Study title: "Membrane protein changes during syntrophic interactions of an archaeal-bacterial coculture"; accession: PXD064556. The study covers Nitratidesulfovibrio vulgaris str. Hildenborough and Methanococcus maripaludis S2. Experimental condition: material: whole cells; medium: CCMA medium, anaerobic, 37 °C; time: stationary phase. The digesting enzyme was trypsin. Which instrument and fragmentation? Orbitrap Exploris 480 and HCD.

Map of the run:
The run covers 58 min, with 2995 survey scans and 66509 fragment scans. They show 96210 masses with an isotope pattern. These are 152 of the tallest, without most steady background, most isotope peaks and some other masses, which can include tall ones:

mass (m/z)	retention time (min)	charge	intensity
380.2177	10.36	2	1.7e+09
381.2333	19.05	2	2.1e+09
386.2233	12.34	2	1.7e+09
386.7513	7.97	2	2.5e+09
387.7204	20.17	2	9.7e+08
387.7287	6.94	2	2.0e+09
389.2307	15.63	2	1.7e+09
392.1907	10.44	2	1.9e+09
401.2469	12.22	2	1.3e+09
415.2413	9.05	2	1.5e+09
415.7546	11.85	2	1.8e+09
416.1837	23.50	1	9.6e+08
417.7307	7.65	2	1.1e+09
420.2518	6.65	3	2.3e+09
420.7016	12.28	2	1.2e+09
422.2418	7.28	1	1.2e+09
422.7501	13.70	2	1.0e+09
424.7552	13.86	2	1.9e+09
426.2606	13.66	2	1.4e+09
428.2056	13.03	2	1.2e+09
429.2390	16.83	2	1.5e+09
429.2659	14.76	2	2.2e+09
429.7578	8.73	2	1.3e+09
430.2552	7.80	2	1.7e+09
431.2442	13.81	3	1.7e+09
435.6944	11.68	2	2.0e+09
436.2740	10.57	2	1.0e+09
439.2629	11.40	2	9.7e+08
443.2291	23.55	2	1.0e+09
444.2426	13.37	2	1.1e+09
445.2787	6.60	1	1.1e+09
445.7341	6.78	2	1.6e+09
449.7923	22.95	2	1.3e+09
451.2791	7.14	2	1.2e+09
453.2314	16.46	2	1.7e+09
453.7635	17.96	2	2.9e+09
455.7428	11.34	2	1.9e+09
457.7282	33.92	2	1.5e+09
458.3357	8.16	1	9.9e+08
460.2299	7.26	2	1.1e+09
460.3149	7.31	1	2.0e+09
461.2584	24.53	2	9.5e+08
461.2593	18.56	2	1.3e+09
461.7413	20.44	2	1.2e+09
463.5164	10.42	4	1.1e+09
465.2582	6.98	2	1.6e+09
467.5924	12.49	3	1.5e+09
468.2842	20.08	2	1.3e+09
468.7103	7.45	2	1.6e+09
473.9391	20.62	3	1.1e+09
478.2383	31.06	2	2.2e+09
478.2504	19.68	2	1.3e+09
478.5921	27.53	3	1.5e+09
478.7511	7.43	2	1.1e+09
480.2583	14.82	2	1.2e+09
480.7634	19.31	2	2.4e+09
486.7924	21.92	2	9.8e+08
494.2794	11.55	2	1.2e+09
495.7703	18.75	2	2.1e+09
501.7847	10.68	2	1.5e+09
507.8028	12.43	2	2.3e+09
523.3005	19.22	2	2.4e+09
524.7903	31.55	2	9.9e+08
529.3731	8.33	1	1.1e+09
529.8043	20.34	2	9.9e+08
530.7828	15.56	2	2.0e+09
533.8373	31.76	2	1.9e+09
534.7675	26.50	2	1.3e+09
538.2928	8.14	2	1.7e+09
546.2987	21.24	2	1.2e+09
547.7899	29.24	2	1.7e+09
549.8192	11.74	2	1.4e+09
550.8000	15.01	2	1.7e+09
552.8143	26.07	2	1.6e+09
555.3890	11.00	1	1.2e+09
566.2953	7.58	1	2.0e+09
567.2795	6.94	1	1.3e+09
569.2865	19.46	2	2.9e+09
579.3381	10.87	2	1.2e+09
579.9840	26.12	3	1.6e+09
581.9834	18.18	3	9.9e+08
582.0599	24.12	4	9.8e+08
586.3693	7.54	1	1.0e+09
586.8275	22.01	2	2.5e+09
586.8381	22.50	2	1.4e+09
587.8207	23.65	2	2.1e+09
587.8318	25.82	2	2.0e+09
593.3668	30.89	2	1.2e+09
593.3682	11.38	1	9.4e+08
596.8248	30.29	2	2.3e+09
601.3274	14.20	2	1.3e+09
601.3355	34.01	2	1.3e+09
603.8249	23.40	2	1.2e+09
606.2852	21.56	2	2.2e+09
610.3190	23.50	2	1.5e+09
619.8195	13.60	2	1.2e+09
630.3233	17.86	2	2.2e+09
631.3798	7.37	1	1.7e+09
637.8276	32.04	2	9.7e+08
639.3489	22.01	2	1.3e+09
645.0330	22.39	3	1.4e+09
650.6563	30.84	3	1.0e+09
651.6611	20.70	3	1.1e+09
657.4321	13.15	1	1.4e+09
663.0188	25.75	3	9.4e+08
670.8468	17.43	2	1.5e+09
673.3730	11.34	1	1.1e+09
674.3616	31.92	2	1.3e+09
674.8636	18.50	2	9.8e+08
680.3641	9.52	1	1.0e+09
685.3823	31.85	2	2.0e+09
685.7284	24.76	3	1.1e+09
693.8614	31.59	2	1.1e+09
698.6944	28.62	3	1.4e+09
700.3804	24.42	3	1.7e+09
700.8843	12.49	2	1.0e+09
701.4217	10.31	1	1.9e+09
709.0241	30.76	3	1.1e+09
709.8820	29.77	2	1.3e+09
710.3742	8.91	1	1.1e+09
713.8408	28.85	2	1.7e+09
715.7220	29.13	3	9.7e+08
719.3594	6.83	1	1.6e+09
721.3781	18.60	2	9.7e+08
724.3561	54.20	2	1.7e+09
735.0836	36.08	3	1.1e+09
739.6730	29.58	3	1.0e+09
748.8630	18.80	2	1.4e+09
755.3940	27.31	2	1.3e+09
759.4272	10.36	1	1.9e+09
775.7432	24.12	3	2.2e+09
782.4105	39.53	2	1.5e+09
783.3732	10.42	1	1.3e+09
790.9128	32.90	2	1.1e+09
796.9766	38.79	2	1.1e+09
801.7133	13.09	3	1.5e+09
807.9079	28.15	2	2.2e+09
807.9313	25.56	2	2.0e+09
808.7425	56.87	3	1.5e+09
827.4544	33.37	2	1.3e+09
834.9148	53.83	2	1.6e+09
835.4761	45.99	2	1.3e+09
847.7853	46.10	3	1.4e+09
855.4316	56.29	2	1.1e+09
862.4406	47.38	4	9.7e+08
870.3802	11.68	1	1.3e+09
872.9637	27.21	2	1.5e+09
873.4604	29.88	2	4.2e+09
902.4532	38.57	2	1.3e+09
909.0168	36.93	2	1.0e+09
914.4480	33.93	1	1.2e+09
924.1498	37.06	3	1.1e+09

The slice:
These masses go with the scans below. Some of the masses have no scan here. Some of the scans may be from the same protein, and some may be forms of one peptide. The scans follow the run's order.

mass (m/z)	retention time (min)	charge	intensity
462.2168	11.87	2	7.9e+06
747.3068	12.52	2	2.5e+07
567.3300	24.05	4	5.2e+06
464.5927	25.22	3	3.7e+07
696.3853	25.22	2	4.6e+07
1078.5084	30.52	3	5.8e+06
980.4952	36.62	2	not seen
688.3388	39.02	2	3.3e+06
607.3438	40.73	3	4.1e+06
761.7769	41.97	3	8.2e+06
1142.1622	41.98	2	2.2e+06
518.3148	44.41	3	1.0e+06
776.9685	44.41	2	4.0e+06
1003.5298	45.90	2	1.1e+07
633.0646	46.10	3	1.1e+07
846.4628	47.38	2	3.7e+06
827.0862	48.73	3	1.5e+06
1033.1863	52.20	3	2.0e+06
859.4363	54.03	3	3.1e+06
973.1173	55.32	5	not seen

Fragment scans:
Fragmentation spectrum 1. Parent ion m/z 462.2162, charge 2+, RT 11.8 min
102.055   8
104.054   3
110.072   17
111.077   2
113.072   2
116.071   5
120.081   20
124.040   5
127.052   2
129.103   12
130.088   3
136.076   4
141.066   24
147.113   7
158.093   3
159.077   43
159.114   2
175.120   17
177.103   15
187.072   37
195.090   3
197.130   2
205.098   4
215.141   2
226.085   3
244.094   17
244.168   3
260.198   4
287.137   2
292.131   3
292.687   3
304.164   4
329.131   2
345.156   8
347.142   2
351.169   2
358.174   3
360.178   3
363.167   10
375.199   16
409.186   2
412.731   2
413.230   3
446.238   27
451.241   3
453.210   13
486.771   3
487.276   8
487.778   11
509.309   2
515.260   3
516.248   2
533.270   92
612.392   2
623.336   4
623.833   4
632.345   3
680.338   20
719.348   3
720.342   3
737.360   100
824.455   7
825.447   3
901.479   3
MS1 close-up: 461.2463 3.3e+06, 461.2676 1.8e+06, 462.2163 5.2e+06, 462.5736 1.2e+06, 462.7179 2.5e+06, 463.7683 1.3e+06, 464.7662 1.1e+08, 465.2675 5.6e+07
Matched peaks:
* 102.055 = Imm-E
* 120.081 = Imm-F
* 158.093 = y1-NH3
* 159.077 = a2
* 175.120 = y1
* 177.103 = int GF-CO
* 187.072 = b2
* 205.098 = int GF
* 226.085 = b3-H2O
* 244.094 = b3
* 287.137 = y2-NH3
* 292.131 = int GFS
* 304.164 = y2
* 358.174 = y3-NH3
* 360.178 = y7-H2O^2+
* 363.167 = int GFSA
* 375.199 = y3
* 446.238 = y4
* 453.210 = prec-H2O^2+
* 515.260 = y5-H2O
* 516.248 = y5-NH3
* 533.270 = y5
* 680.338 = y6
* 719.348 = y7-H2O
* 737.360 = y7
Proposed peptide: GEGFSAAER [high]

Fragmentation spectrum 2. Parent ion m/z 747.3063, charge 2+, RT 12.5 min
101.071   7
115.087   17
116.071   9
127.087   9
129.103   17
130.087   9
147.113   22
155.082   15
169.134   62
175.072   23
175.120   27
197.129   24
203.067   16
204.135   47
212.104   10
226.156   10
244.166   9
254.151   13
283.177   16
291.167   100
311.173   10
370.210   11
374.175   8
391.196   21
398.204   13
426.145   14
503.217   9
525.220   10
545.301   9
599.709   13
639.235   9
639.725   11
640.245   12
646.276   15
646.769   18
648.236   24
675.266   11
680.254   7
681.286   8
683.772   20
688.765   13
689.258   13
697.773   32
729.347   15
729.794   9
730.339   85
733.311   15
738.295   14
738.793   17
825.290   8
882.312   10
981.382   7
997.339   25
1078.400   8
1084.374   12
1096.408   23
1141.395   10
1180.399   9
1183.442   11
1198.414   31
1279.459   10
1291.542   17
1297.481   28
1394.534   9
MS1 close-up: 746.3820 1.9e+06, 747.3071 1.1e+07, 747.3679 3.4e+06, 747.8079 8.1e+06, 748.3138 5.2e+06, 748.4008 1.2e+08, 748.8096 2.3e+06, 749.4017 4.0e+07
Matched peaks: -
Proposed peptide: unidentified

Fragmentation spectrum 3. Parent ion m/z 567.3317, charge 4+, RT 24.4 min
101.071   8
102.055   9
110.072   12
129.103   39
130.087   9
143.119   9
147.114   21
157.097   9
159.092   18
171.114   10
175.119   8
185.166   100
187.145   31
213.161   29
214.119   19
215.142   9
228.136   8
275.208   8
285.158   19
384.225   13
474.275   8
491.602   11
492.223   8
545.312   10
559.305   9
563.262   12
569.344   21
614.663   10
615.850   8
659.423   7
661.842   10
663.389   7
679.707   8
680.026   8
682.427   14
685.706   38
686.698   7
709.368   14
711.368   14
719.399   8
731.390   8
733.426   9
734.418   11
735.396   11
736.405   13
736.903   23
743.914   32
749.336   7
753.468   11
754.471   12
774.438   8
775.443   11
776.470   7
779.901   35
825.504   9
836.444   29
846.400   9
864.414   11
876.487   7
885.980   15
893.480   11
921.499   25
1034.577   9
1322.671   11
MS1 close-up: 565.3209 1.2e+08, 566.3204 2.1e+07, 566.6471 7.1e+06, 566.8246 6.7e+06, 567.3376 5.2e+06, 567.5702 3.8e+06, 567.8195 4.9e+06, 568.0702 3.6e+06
Matched peaks: -
Proposed peptide: no confident match

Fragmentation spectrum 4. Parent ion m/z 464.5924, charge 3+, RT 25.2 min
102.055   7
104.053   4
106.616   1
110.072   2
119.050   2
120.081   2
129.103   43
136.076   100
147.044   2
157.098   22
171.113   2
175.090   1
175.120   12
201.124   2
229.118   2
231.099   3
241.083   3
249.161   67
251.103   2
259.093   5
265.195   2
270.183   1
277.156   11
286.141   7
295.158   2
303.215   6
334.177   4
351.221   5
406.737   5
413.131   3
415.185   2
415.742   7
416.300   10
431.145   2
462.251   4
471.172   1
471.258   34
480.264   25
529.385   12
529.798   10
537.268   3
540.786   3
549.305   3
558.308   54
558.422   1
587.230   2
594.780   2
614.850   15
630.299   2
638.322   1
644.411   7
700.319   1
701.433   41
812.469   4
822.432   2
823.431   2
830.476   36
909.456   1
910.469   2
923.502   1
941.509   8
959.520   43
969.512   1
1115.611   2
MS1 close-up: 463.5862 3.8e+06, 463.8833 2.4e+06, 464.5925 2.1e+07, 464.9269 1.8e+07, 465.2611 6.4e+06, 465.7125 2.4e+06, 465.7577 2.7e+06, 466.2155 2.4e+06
Matched peaks:
* 102.055 = Imm-E
* 129.103 = int GV-CO
* 136.076 = Imm-Y
* 157.098 = int GV
* 171.113 = int LG
* 175.120 = y1
* 201.124 = int VE-CO
* 229.118 = int VE
* 231.099 = int EE-CO
* 241.083 = int EE-H2O
* 249.161 = a2
* 259.093 = int EE
* 265.195 = y4^2+
* 270.183 = int LGV
* 277.156 = b2
* 286.141 = int GVE
* 303.215 = y2
* 334.177 = b3
* 351.221 = y6^2+
* 406.737 = y7-H2O^2+
* 415.185 = int GVEE
* 415.742 = y7^2+
* 416.300 = y3
* 431.145 = int EEGD
* 471.258 = y8-H2O^2+
* 480.264 = y8^2+
* 529.385 = y4
* 529.798 = y9^2+
* 549.305 = y10-H2O^2+
* 558.308 = y10^2+
* 614.850 = y11^2+
* 644.411 = y5
* 701.433 = y6
* 812.469 = y7-H2O
* 830.476 = y7
* 941.509 = y8-H2O
* 959.520 = y8
* 1115.611 = y10
Proposed peptide: YLGVEEGDILKR [high]

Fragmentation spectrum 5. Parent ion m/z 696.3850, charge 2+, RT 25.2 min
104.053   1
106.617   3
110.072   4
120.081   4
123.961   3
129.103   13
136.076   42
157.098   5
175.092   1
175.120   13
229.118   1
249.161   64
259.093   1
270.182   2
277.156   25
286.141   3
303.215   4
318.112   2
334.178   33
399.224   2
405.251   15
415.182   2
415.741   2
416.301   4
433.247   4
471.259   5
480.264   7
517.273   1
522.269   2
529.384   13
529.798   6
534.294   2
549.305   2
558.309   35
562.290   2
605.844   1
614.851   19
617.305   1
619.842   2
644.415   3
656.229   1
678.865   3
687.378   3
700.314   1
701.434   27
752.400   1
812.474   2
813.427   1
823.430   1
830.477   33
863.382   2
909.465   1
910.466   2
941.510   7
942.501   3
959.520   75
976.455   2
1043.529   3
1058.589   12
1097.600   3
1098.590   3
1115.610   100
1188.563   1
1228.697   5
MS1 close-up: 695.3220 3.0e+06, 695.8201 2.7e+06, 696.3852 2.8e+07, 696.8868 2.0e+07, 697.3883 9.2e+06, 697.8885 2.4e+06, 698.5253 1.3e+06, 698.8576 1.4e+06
Same neutral mass as scan 4, in a different charge state and at about the same time. Shared peaks include scan 4's y7, y7^2+, y8, y8^2+, y9^2+, y10, y10^2+ and y11^2+.
Matched peaks:
* 129.103 = int GV-CO
* 136.076 = Imm-Y
* 157.098 = int GV
* 175.120 = y1
* 229.118 = int VE
* 249.161 = a2
* 259.093 = int EE
* 270.182 = int LGV
* 277.156 = b2
* 286.141 = int GVE
* 303.215 = y2
* 334.178 = b3
* 399.224 = int LGVE
* 405.251 = a4
* 415.182 = int GVEE
* 415.741 = y7^2+
* 416.301 = y3
* 433.247 = b4
* 471.259 = y8-H2O^2+
* 480.264 = y8^2+
* 529.384 = y4
* 529.798 = y9^2+
* 534.294 = a5
* 549.305 = y10-H2O^2+
* 558.309 = y10^2+
* 562.290 = b5
* 605.844 = y11-H2O^2+
* 614.851 = y11^2+
* 644.415 = y5
* 687.378 = prec-H2O^2+
* 701.434 = y6
* 812.474 = y7-H2O
* 830.477 = y7
* 863.382 = b8
* 941.510 = y8-H2O
* 942.501 = y8-NH3
* 959.520 = y8
* 1058.589 = y9
* 1097.600 = y10-H2O
* 1098.590 = y10-NH3
* 1115.610 = y10
* 1228.697 = y11
Proposed peptide: YLGVEEGDILKR [high]

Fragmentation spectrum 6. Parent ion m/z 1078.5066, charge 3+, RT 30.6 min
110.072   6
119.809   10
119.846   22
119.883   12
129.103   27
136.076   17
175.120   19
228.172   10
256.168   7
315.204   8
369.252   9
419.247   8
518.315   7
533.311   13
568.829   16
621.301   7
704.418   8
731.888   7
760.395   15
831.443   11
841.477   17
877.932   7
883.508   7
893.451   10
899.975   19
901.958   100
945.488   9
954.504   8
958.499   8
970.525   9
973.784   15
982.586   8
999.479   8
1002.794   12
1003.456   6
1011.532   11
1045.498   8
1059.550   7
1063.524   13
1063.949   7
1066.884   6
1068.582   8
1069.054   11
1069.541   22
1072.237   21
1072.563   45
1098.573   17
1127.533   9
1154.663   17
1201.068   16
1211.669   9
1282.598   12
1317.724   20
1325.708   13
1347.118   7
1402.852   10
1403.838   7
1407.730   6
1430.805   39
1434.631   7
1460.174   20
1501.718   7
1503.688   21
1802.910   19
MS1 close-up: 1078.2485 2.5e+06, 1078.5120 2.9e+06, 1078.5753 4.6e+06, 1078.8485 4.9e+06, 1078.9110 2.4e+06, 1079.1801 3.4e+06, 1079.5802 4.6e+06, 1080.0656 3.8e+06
Matched peaks:
* 136.076 = Imm-Y
* 175.120 = y1
* 228.172 = b2
* 315.204 = b3
* 877.932 = y17^2+
* 973.784 = y26^3+
* 999.479 = y19^2+
* 1002.794 = y27^3+
* 1045.498 = y28^3+
* 1127.533 = y21^2+
* 1201.068 = y22^2+
* 1282.598 = y23^2+
* 1347.118 = y24^2+
* 1460.174 = y26^2+
* 1503.688 = y27^2+
Proposed peptide: VKSPEEYFQQQDFELGATGRGEGFSAAER [fairly high]
Apparently also in the isolation window: VRLTNGLEVTAYIPGEGHNLQEHSVVMIR, charge 3, m/z 1078.24; its peaks: y3 419.247, y4 518.315, y6 704.418, y7 841.477, b8 883.508, y8 970.525, y9 1098.573, b11 1154.663, y10 1211.669, b12 1317.724, y11 1325.708, b13 1430.805, y16 1802.910

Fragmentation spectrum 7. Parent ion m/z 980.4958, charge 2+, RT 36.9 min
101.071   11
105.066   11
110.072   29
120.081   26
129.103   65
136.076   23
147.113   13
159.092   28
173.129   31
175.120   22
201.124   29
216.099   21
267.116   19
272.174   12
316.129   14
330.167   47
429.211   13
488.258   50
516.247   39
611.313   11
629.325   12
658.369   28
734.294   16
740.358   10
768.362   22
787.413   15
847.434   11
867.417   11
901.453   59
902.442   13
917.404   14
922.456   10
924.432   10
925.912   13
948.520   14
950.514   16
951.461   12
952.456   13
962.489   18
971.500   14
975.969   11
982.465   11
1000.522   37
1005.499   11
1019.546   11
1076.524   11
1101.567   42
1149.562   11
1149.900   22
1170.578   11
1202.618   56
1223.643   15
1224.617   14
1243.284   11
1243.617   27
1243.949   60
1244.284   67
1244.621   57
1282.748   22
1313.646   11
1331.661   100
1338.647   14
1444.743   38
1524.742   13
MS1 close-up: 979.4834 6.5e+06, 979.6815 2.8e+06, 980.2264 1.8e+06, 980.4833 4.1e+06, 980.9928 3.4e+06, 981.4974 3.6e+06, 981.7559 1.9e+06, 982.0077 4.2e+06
Matched peaks:
* 101.071 = Imm-Q
* 159.092 = Imm-W
* 173.129 = a2
* 175.120 = y1
* 201.124 = b2
* 316.129 = int EW
* 330.167 = b3
* 488.258 = y5
* 516.247 = b4
* 658.369 = y7
* 740.358 = b6-H2O
* 787.413 = y8
* 901.453 = y9
* 971.500 = prec-H2O^2+
* 1000.522 = y10
* 1101.567 = y11
* 1202.618 = y12
* 1313.646 = y13-H2O
* 1331.661 = y13
* 1444.743 = y14
Proposed peptide: SIEWIETTVNEGIGQGAR [high]
Apparently also in the isolation window: QSNKDDEFTERGDASAVLTQTVWDGFATSSRVDVGK, charge 4, m/z 979.97; its peaks: y1 147.113, b2 216.099, y9 948.520, y10 1019.546, y12 1223.643, y14 1524.742

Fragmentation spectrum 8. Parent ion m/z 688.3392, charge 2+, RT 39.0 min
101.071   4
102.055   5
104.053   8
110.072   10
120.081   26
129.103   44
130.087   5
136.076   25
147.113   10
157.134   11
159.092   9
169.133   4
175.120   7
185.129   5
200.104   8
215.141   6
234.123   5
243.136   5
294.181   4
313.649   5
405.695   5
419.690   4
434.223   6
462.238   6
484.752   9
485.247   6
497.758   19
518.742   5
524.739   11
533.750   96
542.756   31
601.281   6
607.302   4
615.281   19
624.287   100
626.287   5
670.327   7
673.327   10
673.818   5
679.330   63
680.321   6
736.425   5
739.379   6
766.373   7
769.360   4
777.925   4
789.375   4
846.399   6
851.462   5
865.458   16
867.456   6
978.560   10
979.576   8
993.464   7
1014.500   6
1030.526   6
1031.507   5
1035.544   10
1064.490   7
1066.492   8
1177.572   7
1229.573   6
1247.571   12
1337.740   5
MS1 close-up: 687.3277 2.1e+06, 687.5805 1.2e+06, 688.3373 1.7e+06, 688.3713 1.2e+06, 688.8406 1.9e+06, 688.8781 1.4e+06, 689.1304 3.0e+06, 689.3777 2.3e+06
Matched peaks: -
Proposed peptide: no peptide assigned

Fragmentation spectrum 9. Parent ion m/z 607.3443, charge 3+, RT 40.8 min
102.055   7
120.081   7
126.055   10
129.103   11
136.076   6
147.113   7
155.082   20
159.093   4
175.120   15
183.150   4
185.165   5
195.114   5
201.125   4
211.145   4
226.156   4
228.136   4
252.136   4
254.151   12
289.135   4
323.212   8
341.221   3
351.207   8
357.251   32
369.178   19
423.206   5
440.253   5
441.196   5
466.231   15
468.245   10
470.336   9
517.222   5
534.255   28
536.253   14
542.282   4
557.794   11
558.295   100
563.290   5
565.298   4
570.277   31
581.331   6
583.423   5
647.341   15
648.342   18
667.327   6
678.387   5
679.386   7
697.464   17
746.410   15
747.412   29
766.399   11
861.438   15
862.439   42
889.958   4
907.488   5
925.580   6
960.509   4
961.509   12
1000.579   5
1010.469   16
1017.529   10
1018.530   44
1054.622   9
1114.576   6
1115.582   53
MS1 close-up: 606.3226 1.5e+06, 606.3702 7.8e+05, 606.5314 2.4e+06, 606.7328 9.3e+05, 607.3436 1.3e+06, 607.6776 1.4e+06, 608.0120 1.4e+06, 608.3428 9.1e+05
Matched peaks:
* 102.055 = Imm-E
* 120.081 = Imm-F
* 129.103 = y1-H2O
* 136.076 = Imm-Y
* 147.113 = y1
* 341.221 = int INL
* 357.251 = y3
* 423.206 = b3
* 441.196 = int PVED
* 470.336 = y4
* 542.282 = a4
* 570.277 = b4
* 583.423 = y5
* 667.327 = b5
* 697.464 = y6
* 766.399 = b6
* 925.580 = y8
* 1010.469 = b8
* 1054.622 = y9
Proposed peptide: KYMFPVEDINLLPLK [high]

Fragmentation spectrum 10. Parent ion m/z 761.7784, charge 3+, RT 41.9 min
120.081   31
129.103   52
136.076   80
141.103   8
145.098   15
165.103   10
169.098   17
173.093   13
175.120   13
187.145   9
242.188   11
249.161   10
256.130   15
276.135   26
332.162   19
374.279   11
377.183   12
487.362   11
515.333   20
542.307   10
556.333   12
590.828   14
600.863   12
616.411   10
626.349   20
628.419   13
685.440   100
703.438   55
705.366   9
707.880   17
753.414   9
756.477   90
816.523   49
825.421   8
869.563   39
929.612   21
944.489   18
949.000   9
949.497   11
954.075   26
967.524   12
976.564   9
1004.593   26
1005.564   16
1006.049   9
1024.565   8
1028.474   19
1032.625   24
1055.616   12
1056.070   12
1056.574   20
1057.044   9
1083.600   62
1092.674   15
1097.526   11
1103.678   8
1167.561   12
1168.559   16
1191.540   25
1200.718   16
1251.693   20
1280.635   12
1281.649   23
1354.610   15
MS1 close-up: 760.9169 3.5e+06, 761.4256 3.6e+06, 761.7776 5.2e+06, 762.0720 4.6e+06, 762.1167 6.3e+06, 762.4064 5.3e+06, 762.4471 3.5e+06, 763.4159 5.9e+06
Matched peaks:
* 120.081 = Imm-F
* 136.076 = Imm-Y
* 141.103 = int PA-CO
* 169.098 = int PA
* 175.120 = y1
* 276.135 = b2
* 332.162 = int PAY
* 377.183 = b3
* 515.333 = y4
* 542.307 = b10^2+
* 590.828 = b11^2+
* 600.863 = y11^2+
* 626.349 = b12^2+
* 628.419 = y5
* 685.440 = y6
* 707.880 = b13^2+
* 756.477 = y7
* 869.563 = y8
* 954.075 = y18^2+
* 1004.593 = y19^2+
* 1032.625 = y9
* 1083.600 = b10
* 1200.718 = y11
* 1251.693 = b12
Proposed peptide: FQTPTRLPAAPAYLAGIINLR [high]
Apparently also in the isolation window: ATTLDM(+15.99)HELYYLLSEIKVK, charge 3, m/z 761.74; its peaks: b2 173.093, y3 374.279, y4 487.362, y5 616.411, y6 703.438, y7 816.523, y8 929.612, b9 1028.474, y9 1092.674, b10 1191.540, b11 1354.610

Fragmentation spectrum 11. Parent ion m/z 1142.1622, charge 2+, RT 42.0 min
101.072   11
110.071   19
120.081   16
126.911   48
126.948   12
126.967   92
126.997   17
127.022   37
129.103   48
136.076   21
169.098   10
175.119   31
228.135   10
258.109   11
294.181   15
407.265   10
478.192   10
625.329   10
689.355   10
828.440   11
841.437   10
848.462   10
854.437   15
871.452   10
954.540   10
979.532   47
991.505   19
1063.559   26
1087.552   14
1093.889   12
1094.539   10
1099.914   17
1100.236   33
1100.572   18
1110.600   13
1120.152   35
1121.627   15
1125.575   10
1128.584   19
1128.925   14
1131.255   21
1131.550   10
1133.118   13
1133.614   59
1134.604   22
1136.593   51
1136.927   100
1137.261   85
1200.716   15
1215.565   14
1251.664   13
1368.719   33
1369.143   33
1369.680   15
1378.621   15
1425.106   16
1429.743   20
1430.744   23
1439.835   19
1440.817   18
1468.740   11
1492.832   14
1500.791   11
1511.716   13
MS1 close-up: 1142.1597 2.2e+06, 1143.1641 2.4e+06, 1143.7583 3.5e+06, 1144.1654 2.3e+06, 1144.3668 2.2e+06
Matched peaks:
* 101.072 = Imm-Q
* 120.081 = Imm-F
* 136.076 = Imm-Y
* 175.119 = y1
* 828.440 = b16^2+
* 1200.716 = y11
* 1251.664 = b12
* 1439.835 = y14
Proposed peptide: FQTPTRLPAAPAYLAGIINLR [fairly high]

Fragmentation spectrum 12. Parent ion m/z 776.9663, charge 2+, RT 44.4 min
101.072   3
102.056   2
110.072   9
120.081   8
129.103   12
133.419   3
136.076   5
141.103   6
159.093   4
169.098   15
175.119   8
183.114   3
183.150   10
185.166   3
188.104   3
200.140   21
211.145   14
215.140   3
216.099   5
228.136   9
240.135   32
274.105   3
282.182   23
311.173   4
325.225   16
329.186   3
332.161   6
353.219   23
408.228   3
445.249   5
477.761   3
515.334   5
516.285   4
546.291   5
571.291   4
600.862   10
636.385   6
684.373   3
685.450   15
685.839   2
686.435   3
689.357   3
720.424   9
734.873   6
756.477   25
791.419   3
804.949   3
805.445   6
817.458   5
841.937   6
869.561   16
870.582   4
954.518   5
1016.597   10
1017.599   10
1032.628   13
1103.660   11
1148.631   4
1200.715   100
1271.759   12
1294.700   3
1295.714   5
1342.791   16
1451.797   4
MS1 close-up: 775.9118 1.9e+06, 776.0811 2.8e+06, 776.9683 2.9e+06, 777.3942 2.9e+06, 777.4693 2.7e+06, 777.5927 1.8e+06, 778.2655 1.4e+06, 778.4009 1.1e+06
Against scan 10, this peptide measures about 730.40 Da lighter. Shared peaks include that scan's y1, y4, y7, y8, y9, y11 and y11^2+.
Matched peaks:
* 136.076 = Imm-Y
* 141.103 = int PA-CO
* 169.098 = int PA
* 175.119 = y1
* 183.150 = a2
* 200.140 = int IN-CO
* 211.145 = b2
* 228.136 = int IN
* 240.135 = int PAA
* 282.182 = b3
* 311.173 = int AAPA
* 325.225 = a4
* 332.161 = int PAY
* 353.219 = b4
* 408.228 = int PAAPA
* 445.249 = int PAYL
* 515.334 = y4
* 516.285 = int PAYLA
* 571.291 = int PAAPAY
* 600.862 = y11^2+
* 636.385 = y12^2+
* 684.373 = b7
* 720.424 = y14^2+
* 756.477 = y7
* 869.561 = y8
* 1032.628 = y9
* 1103.660 = y10
* 1200.715 = y11
* 1271.759 = y12
* 1342.791 = y13
Proposed peptide: LPAAPAYLAGIINLR [high]

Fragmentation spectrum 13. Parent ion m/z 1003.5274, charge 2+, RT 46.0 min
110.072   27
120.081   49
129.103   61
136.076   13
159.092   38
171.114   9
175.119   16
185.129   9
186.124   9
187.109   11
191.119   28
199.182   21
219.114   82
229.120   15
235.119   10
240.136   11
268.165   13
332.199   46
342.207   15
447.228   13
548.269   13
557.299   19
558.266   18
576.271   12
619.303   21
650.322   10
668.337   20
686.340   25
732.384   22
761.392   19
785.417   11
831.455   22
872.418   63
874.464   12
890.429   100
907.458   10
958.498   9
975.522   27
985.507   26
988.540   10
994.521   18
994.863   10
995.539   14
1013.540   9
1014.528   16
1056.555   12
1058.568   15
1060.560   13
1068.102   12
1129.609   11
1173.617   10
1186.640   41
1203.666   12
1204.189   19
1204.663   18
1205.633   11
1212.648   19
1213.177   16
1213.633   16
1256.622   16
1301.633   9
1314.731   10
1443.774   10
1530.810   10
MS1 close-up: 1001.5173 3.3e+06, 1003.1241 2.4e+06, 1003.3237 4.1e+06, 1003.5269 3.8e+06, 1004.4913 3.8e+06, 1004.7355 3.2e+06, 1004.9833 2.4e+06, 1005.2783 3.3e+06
Matched peaks: -
Proposed peptide: none found

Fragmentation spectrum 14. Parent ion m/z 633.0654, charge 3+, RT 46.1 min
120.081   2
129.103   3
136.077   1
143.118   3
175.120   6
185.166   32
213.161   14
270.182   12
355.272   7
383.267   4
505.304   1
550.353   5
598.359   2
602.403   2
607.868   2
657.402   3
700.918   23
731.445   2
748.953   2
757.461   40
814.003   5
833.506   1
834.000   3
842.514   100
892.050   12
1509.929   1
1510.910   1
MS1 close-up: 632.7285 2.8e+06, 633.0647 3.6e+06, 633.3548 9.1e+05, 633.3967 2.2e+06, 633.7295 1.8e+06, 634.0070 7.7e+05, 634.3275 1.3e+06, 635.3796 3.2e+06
Matched peaks:
* 175.120 = y1
* 185.166 = a2
* 213.161 = b2
* 270.182 = b3
* 355.272 = a4
* 383.267 = b4
* 550.353 = y9^2+
* 602.403 = y5
* 607.868 = y10^2+
* 657.402 = y11^2+
* 700.918 = y12^2+
* 731.445 = y6
* 748.953 = y13-NH3^2+
* 757.461 = y13^2+
* 814.003 = y14^2+
* 833.506 = y15-H2O^2+
* 834.000 = y15-NH3^2+
* 842.514 = y15^2+
* 892.050 = y16^2+
Proposed peptide: LVGIISVDRIVESVLKR via the M+1 peak [high]

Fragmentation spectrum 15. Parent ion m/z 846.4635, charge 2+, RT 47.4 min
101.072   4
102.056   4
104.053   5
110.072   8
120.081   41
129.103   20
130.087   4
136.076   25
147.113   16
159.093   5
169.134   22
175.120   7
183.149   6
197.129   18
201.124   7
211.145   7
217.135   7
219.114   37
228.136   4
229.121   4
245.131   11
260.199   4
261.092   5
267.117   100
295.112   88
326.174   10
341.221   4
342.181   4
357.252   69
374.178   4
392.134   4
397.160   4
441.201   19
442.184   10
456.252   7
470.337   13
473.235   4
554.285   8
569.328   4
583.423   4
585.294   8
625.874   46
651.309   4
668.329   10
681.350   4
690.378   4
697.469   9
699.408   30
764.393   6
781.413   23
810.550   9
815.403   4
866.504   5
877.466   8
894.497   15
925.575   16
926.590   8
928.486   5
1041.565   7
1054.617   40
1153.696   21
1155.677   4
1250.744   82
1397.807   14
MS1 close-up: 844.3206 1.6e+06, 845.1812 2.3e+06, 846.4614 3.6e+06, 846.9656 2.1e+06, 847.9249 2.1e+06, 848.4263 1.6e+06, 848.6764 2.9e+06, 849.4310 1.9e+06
Relative to scan 9, this peptide measures about 128.10 Da lighter. Recurring here: that scan's y1, y3, y4, y5, y6, y8 and y9. Shifted by that mass: that scan's b3 to 295.112 (b2 here), b4 to 442.184 (b3 here).
Matched peaks:
* 102.056 = Imm-E
* 104.053 = Imm-M
* 120.081 = Imm-F
* 129.103 = y1-H2O
* 130.087 = y1-NH3
* 136.076 = Imm-Y
* 147.113 = y1
* 169.134 = int PV-CO
* 183.149 = int LP-CO
* 197.129 = int PV
* 201.124 = int VE-CO
* 211.145 = int LP
* 217.135 = int FP-CO
* 228.136 = int IN
* 229.121 = int VE
* 245.131 = int FP
* 260.199 = y2
* 267.117 = a2
* 295.112 = b2
* 326.174 = int PVE
* 341.221 = int INL
* 357.252 = y3
* 441.201 = int PVED
* 442.184 = b3
* 470.337 = y4
* 554.285 = int PVEDI
* 583.423 = y5
* 625.874 = y11^2+
* 668.329 = int PVEDIN
* 697.469 = y6
* 699.408 = y12^2+
* 810.550 = y7
* 925.575 = y8
* 1054.617 = y9
* 1153.696 = y10
* 1250.744 = y11
* 1397.807 = y12
Proposed peptide: YMFPVEDINLLPLK [high]

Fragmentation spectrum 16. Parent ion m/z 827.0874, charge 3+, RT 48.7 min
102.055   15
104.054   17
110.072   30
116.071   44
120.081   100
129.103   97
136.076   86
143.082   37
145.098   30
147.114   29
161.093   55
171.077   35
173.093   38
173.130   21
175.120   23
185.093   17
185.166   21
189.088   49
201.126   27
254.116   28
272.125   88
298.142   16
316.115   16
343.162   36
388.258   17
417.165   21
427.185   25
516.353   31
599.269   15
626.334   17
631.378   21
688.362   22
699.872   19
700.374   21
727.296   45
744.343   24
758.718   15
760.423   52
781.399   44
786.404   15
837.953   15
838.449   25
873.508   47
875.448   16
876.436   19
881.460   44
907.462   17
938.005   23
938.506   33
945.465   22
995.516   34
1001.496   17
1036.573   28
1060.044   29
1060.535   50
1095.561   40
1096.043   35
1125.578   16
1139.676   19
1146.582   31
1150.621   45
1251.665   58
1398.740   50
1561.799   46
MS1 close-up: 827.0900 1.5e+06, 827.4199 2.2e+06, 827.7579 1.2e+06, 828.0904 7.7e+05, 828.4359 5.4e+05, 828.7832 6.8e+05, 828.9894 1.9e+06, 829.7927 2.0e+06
Matched peaks:
* 102.055 = Imm-E
* 120.081 = Imm-F
* 129.103 = y1-H2O
* 136.076 = Imm-Y
* 145.098 = int TA-CO
* 147.114 = y1
* 161.093 = a2
* 171.077 = b2-H2O
* 173.093 = int TA
* 173.130 = int LS-CO
* 189.088 = b2
* 201.126 = int LS
* 272.125 = b3-H2O
* 316.115 = int AED
* 343.162 = b4-H2O
* 388.258 = y3
* 417.165 = int TAED
* 516.353 = y4
* 626.334 = y10^2+
* 631.378 = y5
* 699.872 = y11^2+
* 700.374 = y11^2+ iso1
* 760.423 = y6
* 781.399 = y12^2+
* 837.953 = y13^2+
* 838.449 = y13^2+ iso1
* 873.508 = y7
* 881.460 = y14^2+
* 938.005 = y15^2+
* 938.506 = y15^2+ iso1
* 995.516 = y16^2+
* 1036.573 = y8
* 1060.044 = y17^2+
* 1095.561 = y18^2+
* 1150.621 = y9
* 1251.665 = y10
* 1398.740 = y11
* 1561.799 = y12
Proposed peptide: STTAEDLSIYFTNYIEDKLQK [low]; STTAEDISIYFTNYIEDKLQK [low]
Mass alone cannot separate the I and L versions.

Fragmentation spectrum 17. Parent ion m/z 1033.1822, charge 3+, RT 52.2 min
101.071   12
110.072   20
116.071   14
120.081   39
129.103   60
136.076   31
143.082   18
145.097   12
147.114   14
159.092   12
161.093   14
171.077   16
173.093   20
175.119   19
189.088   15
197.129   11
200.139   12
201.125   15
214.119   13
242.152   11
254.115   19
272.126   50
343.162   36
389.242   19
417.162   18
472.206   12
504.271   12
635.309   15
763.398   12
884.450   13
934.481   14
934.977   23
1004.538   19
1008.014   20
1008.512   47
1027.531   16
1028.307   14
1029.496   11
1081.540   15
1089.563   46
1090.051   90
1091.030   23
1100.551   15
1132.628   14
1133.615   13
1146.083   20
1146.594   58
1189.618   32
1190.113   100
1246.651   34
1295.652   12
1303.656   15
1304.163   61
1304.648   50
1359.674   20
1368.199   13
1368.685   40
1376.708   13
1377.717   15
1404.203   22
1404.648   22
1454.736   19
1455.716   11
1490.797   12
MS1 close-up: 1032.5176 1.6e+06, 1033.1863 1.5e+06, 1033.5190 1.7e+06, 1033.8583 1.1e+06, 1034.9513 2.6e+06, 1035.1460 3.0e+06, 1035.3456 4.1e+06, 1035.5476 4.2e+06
Matched peaks:
* 101.071 = Imm-Q
* 120.081 = Imm-F
* 129.103 = y1-H2O
* 136.076 = Imm-Y
* 145.097 = int TA-CO
* 147.114 = y1
* 161.093 = a2
* 171.077 = b2-H2O
* 173.093 = int TA
* 189.088 = b2
* 201.125 = int LS
* 242.152 = int LQ
* 272.126 = b3-H2O
* 343.162 = b4-H2O
* 389.242 = y3
* 417.162 = int TAED
* 472.206 = b5-H2O
* 504.271 = y4
* 635.309 = y5
* 763.398 = y6
* 884.450 = y14^2+
* 934.977 = y15^2+
* 1004.538 = y8
* 1008.512 = y16^2+
* 1081.540 = y17-NH3^2+
* 1090.051 = y17^2+
* 1132.628 = y9
* 1146.594 = y18^2+
* 1190.113 = y19^2+
* 1246.651 = y20^2+
* 1295.652 = y21-NH3^2+
* 1304.163 = y21^2+
* 1359.674 = y11-NH3
* 1368.685 = y22^2+
* 1376.708 = y11
* 1377.717 = y11 iso1
* 1404.203 = y23^2+
* 1454.736 = y24^2+
Proposed peptide: STTAEDLSIYFTN(+0.98)YIEDKLQKMDLEK via the M+1 peak [medium]; STTAEDLSIYFTNYIEDKLQ(+0.98)KMDLEK via the M+1 peak [very low]

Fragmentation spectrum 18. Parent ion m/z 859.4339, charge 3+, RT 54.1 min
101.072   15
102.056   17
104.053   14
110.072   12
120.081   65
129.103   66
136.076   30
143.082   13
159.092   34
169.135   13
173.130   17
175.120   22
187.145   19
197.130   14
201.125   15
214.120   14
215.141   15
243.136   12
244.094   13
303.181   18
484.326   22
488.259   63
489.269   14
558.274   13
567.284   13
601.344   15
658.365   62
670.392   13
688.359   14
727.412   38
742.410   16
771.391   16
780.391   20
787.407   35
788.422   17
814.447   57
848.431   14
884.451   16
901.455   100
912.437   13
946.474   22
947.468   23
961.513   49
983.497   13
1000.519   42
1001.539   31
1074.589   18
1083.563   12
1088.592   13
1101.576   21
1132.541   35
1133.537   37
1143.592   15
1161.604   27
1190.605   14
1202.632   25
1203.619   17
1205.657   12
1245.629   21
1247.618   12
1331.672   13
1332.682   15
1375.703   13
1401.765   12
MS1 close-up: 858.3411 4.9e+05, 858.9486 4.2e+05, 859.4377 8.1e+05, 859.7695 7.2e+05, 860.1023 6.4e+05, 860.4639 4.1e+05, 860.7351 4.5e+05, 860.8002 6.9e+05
Compared with scan 7, this peptide measures about 616.30 Da heavier. Shared peaks include that scan's y5, y7, y8, y9, y10, y11, y12 and y13. Moved by the same mass: that scan's b3 to 946.474 (b8 here), b4 to 1132.541 (b9 here).
Matched peaks:
* 101.072 = Imm-Q
* 102.056 = Imm-E
* 104.053 = Imm-M
* 159.092 = Imm-W
* 175.120 = y1
* 303.181 = y3
* 488.259 = y5
* 601.344 = y6
* 658.365 = y7
* 787.407 = y8
* 901.455 = y9
* 946.474 = b8
* 983.497 = y10-NH3
* 1000.519 = y10
* 1083.563 = y11-H2O
* 1101.576 = y11
* 1132.541 = b9
* 1133.537 = b9 iso1
* 1202.632 = y12
* 1245.629 = b10
* 1331.672 = y13
* 1332.682 = y13 iso1
Proposed peptide: MDLEKSIEWIETTVNEGIGQGAR [high]

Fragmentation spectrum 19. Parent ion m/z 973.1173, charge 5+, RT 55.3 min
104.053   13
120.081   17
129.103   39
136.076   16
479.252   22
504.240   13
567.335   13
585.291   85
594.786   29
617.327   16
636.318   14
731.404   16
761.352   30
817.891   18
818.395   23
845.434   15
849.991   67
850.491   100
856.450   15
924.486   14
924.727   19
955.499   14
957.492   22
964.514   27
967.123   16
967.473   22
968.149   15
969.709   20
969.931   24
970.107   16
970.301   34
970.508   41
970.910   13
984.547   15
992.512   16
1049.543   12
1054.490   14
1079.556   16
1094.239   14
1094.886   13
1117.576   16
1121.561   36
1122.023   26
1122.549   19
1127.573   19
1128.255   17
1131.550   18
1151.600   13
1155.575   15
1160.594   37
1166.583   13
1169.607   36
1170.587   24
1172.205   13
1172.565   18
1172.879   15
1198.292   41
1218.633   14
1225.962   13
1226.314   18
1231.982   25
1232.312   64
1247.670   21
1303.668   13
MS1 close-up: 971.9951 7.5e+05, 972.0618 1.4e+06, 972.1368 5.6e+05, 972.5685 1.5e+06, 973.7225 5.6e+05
Matched peaks: -
Proposed peptide: unassigned

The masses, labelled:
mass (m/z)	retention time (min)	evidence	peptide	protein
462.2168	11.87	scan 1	GEGFSAAER	Putative CheW protein (A0A0H3A9H5)
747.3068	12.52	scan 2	no label	-
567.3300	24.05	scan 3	no label	-
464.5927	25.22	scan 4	YLGVEEGDILKR	Putative CheW protein (A0A0H3A9H5)
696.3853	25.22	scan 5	YLGVEEGDILKR	Putative CheW protein (A0A0H3A9H5)
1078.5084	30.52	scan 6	VKSPEEYFQQQDFELGATGRGEGFSAAER	Putative CheW protein (A0A0H3A9H5)
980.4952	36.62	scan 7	SIEWIETTVNEGIGQGAR	6-pyruvoyl tetrahydropterin synthase (Q6LXU7)
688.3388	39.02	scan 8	no label	-
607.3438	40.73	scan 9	KYMFPVEDINLLPLK	6-pyruvoyl tetrahydropterin synthase (Q6LXU7)
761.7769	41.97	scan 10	FQTPTRLPAAPAYLAGIINLR	Putative CheW protein (A0A0H3A9H5)
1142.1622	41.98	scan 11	FQTPTRLPAAPAYLAGIINLR	Putative CheW protein (A0A0H3A9H5)
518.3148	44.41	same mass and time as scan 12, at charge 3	LPAAPAYLAGIINLR	Putative CheW protein (A0A0H3A9H5)
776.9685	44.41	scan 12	LPAAPAYLAGIINLR	Putative CheW protein (A0A0H3A9H5)
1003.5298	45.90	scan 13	no label	-
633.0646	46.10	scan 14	LVGIISVDRIVESVLKR via the M+1 peak	Putative CheW protein (A0A0H3A9H5)
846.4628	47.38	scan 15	YMFPVEDINLLPLK	6-pyruvoyl tetrahydropterin synthase (Q6LXU7)
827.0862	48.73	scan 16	STTAEDLSIYFTNYIEDKLQK (I or L uncertain)	6-pyruvoyl tetrahydropterin synthase (Q6LXU7)
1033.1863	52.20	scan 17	STTAEDLSIYFTN(+0.98)YIEDKLQKMDLEK via the M+1 peak (uncertain)	6-pyruvoyl tetrahydropterin synthase (Q6LXU7)
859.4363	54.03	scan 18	MDLEKSIEWIETTVNEGIGQGAR	6-pyruvoyl tetrahydropterin synthase (Q6LXU7)
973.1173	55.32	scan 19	no label	-

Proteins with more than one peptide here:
- Scans 1, 4, 5, 6, 10, 11, 12 and 14: 6 peptides of Putative CheW protein (Dvul_1154, A0A0H3A9H5, Nitratidesulfovibrio vulgaris). These scans cover residues 2-30, 36-47, 101-121 and 200-216 of its 216 residues.
- Scans 7, 9, 15, 16, 17 and 18: 6 peptides of 6-pyruvoyl tetrahydropterin synthase (MMP1250, Q6LXU7, Methanococcus maripaludis). These scans cover residues 103-161 of its 167 residues.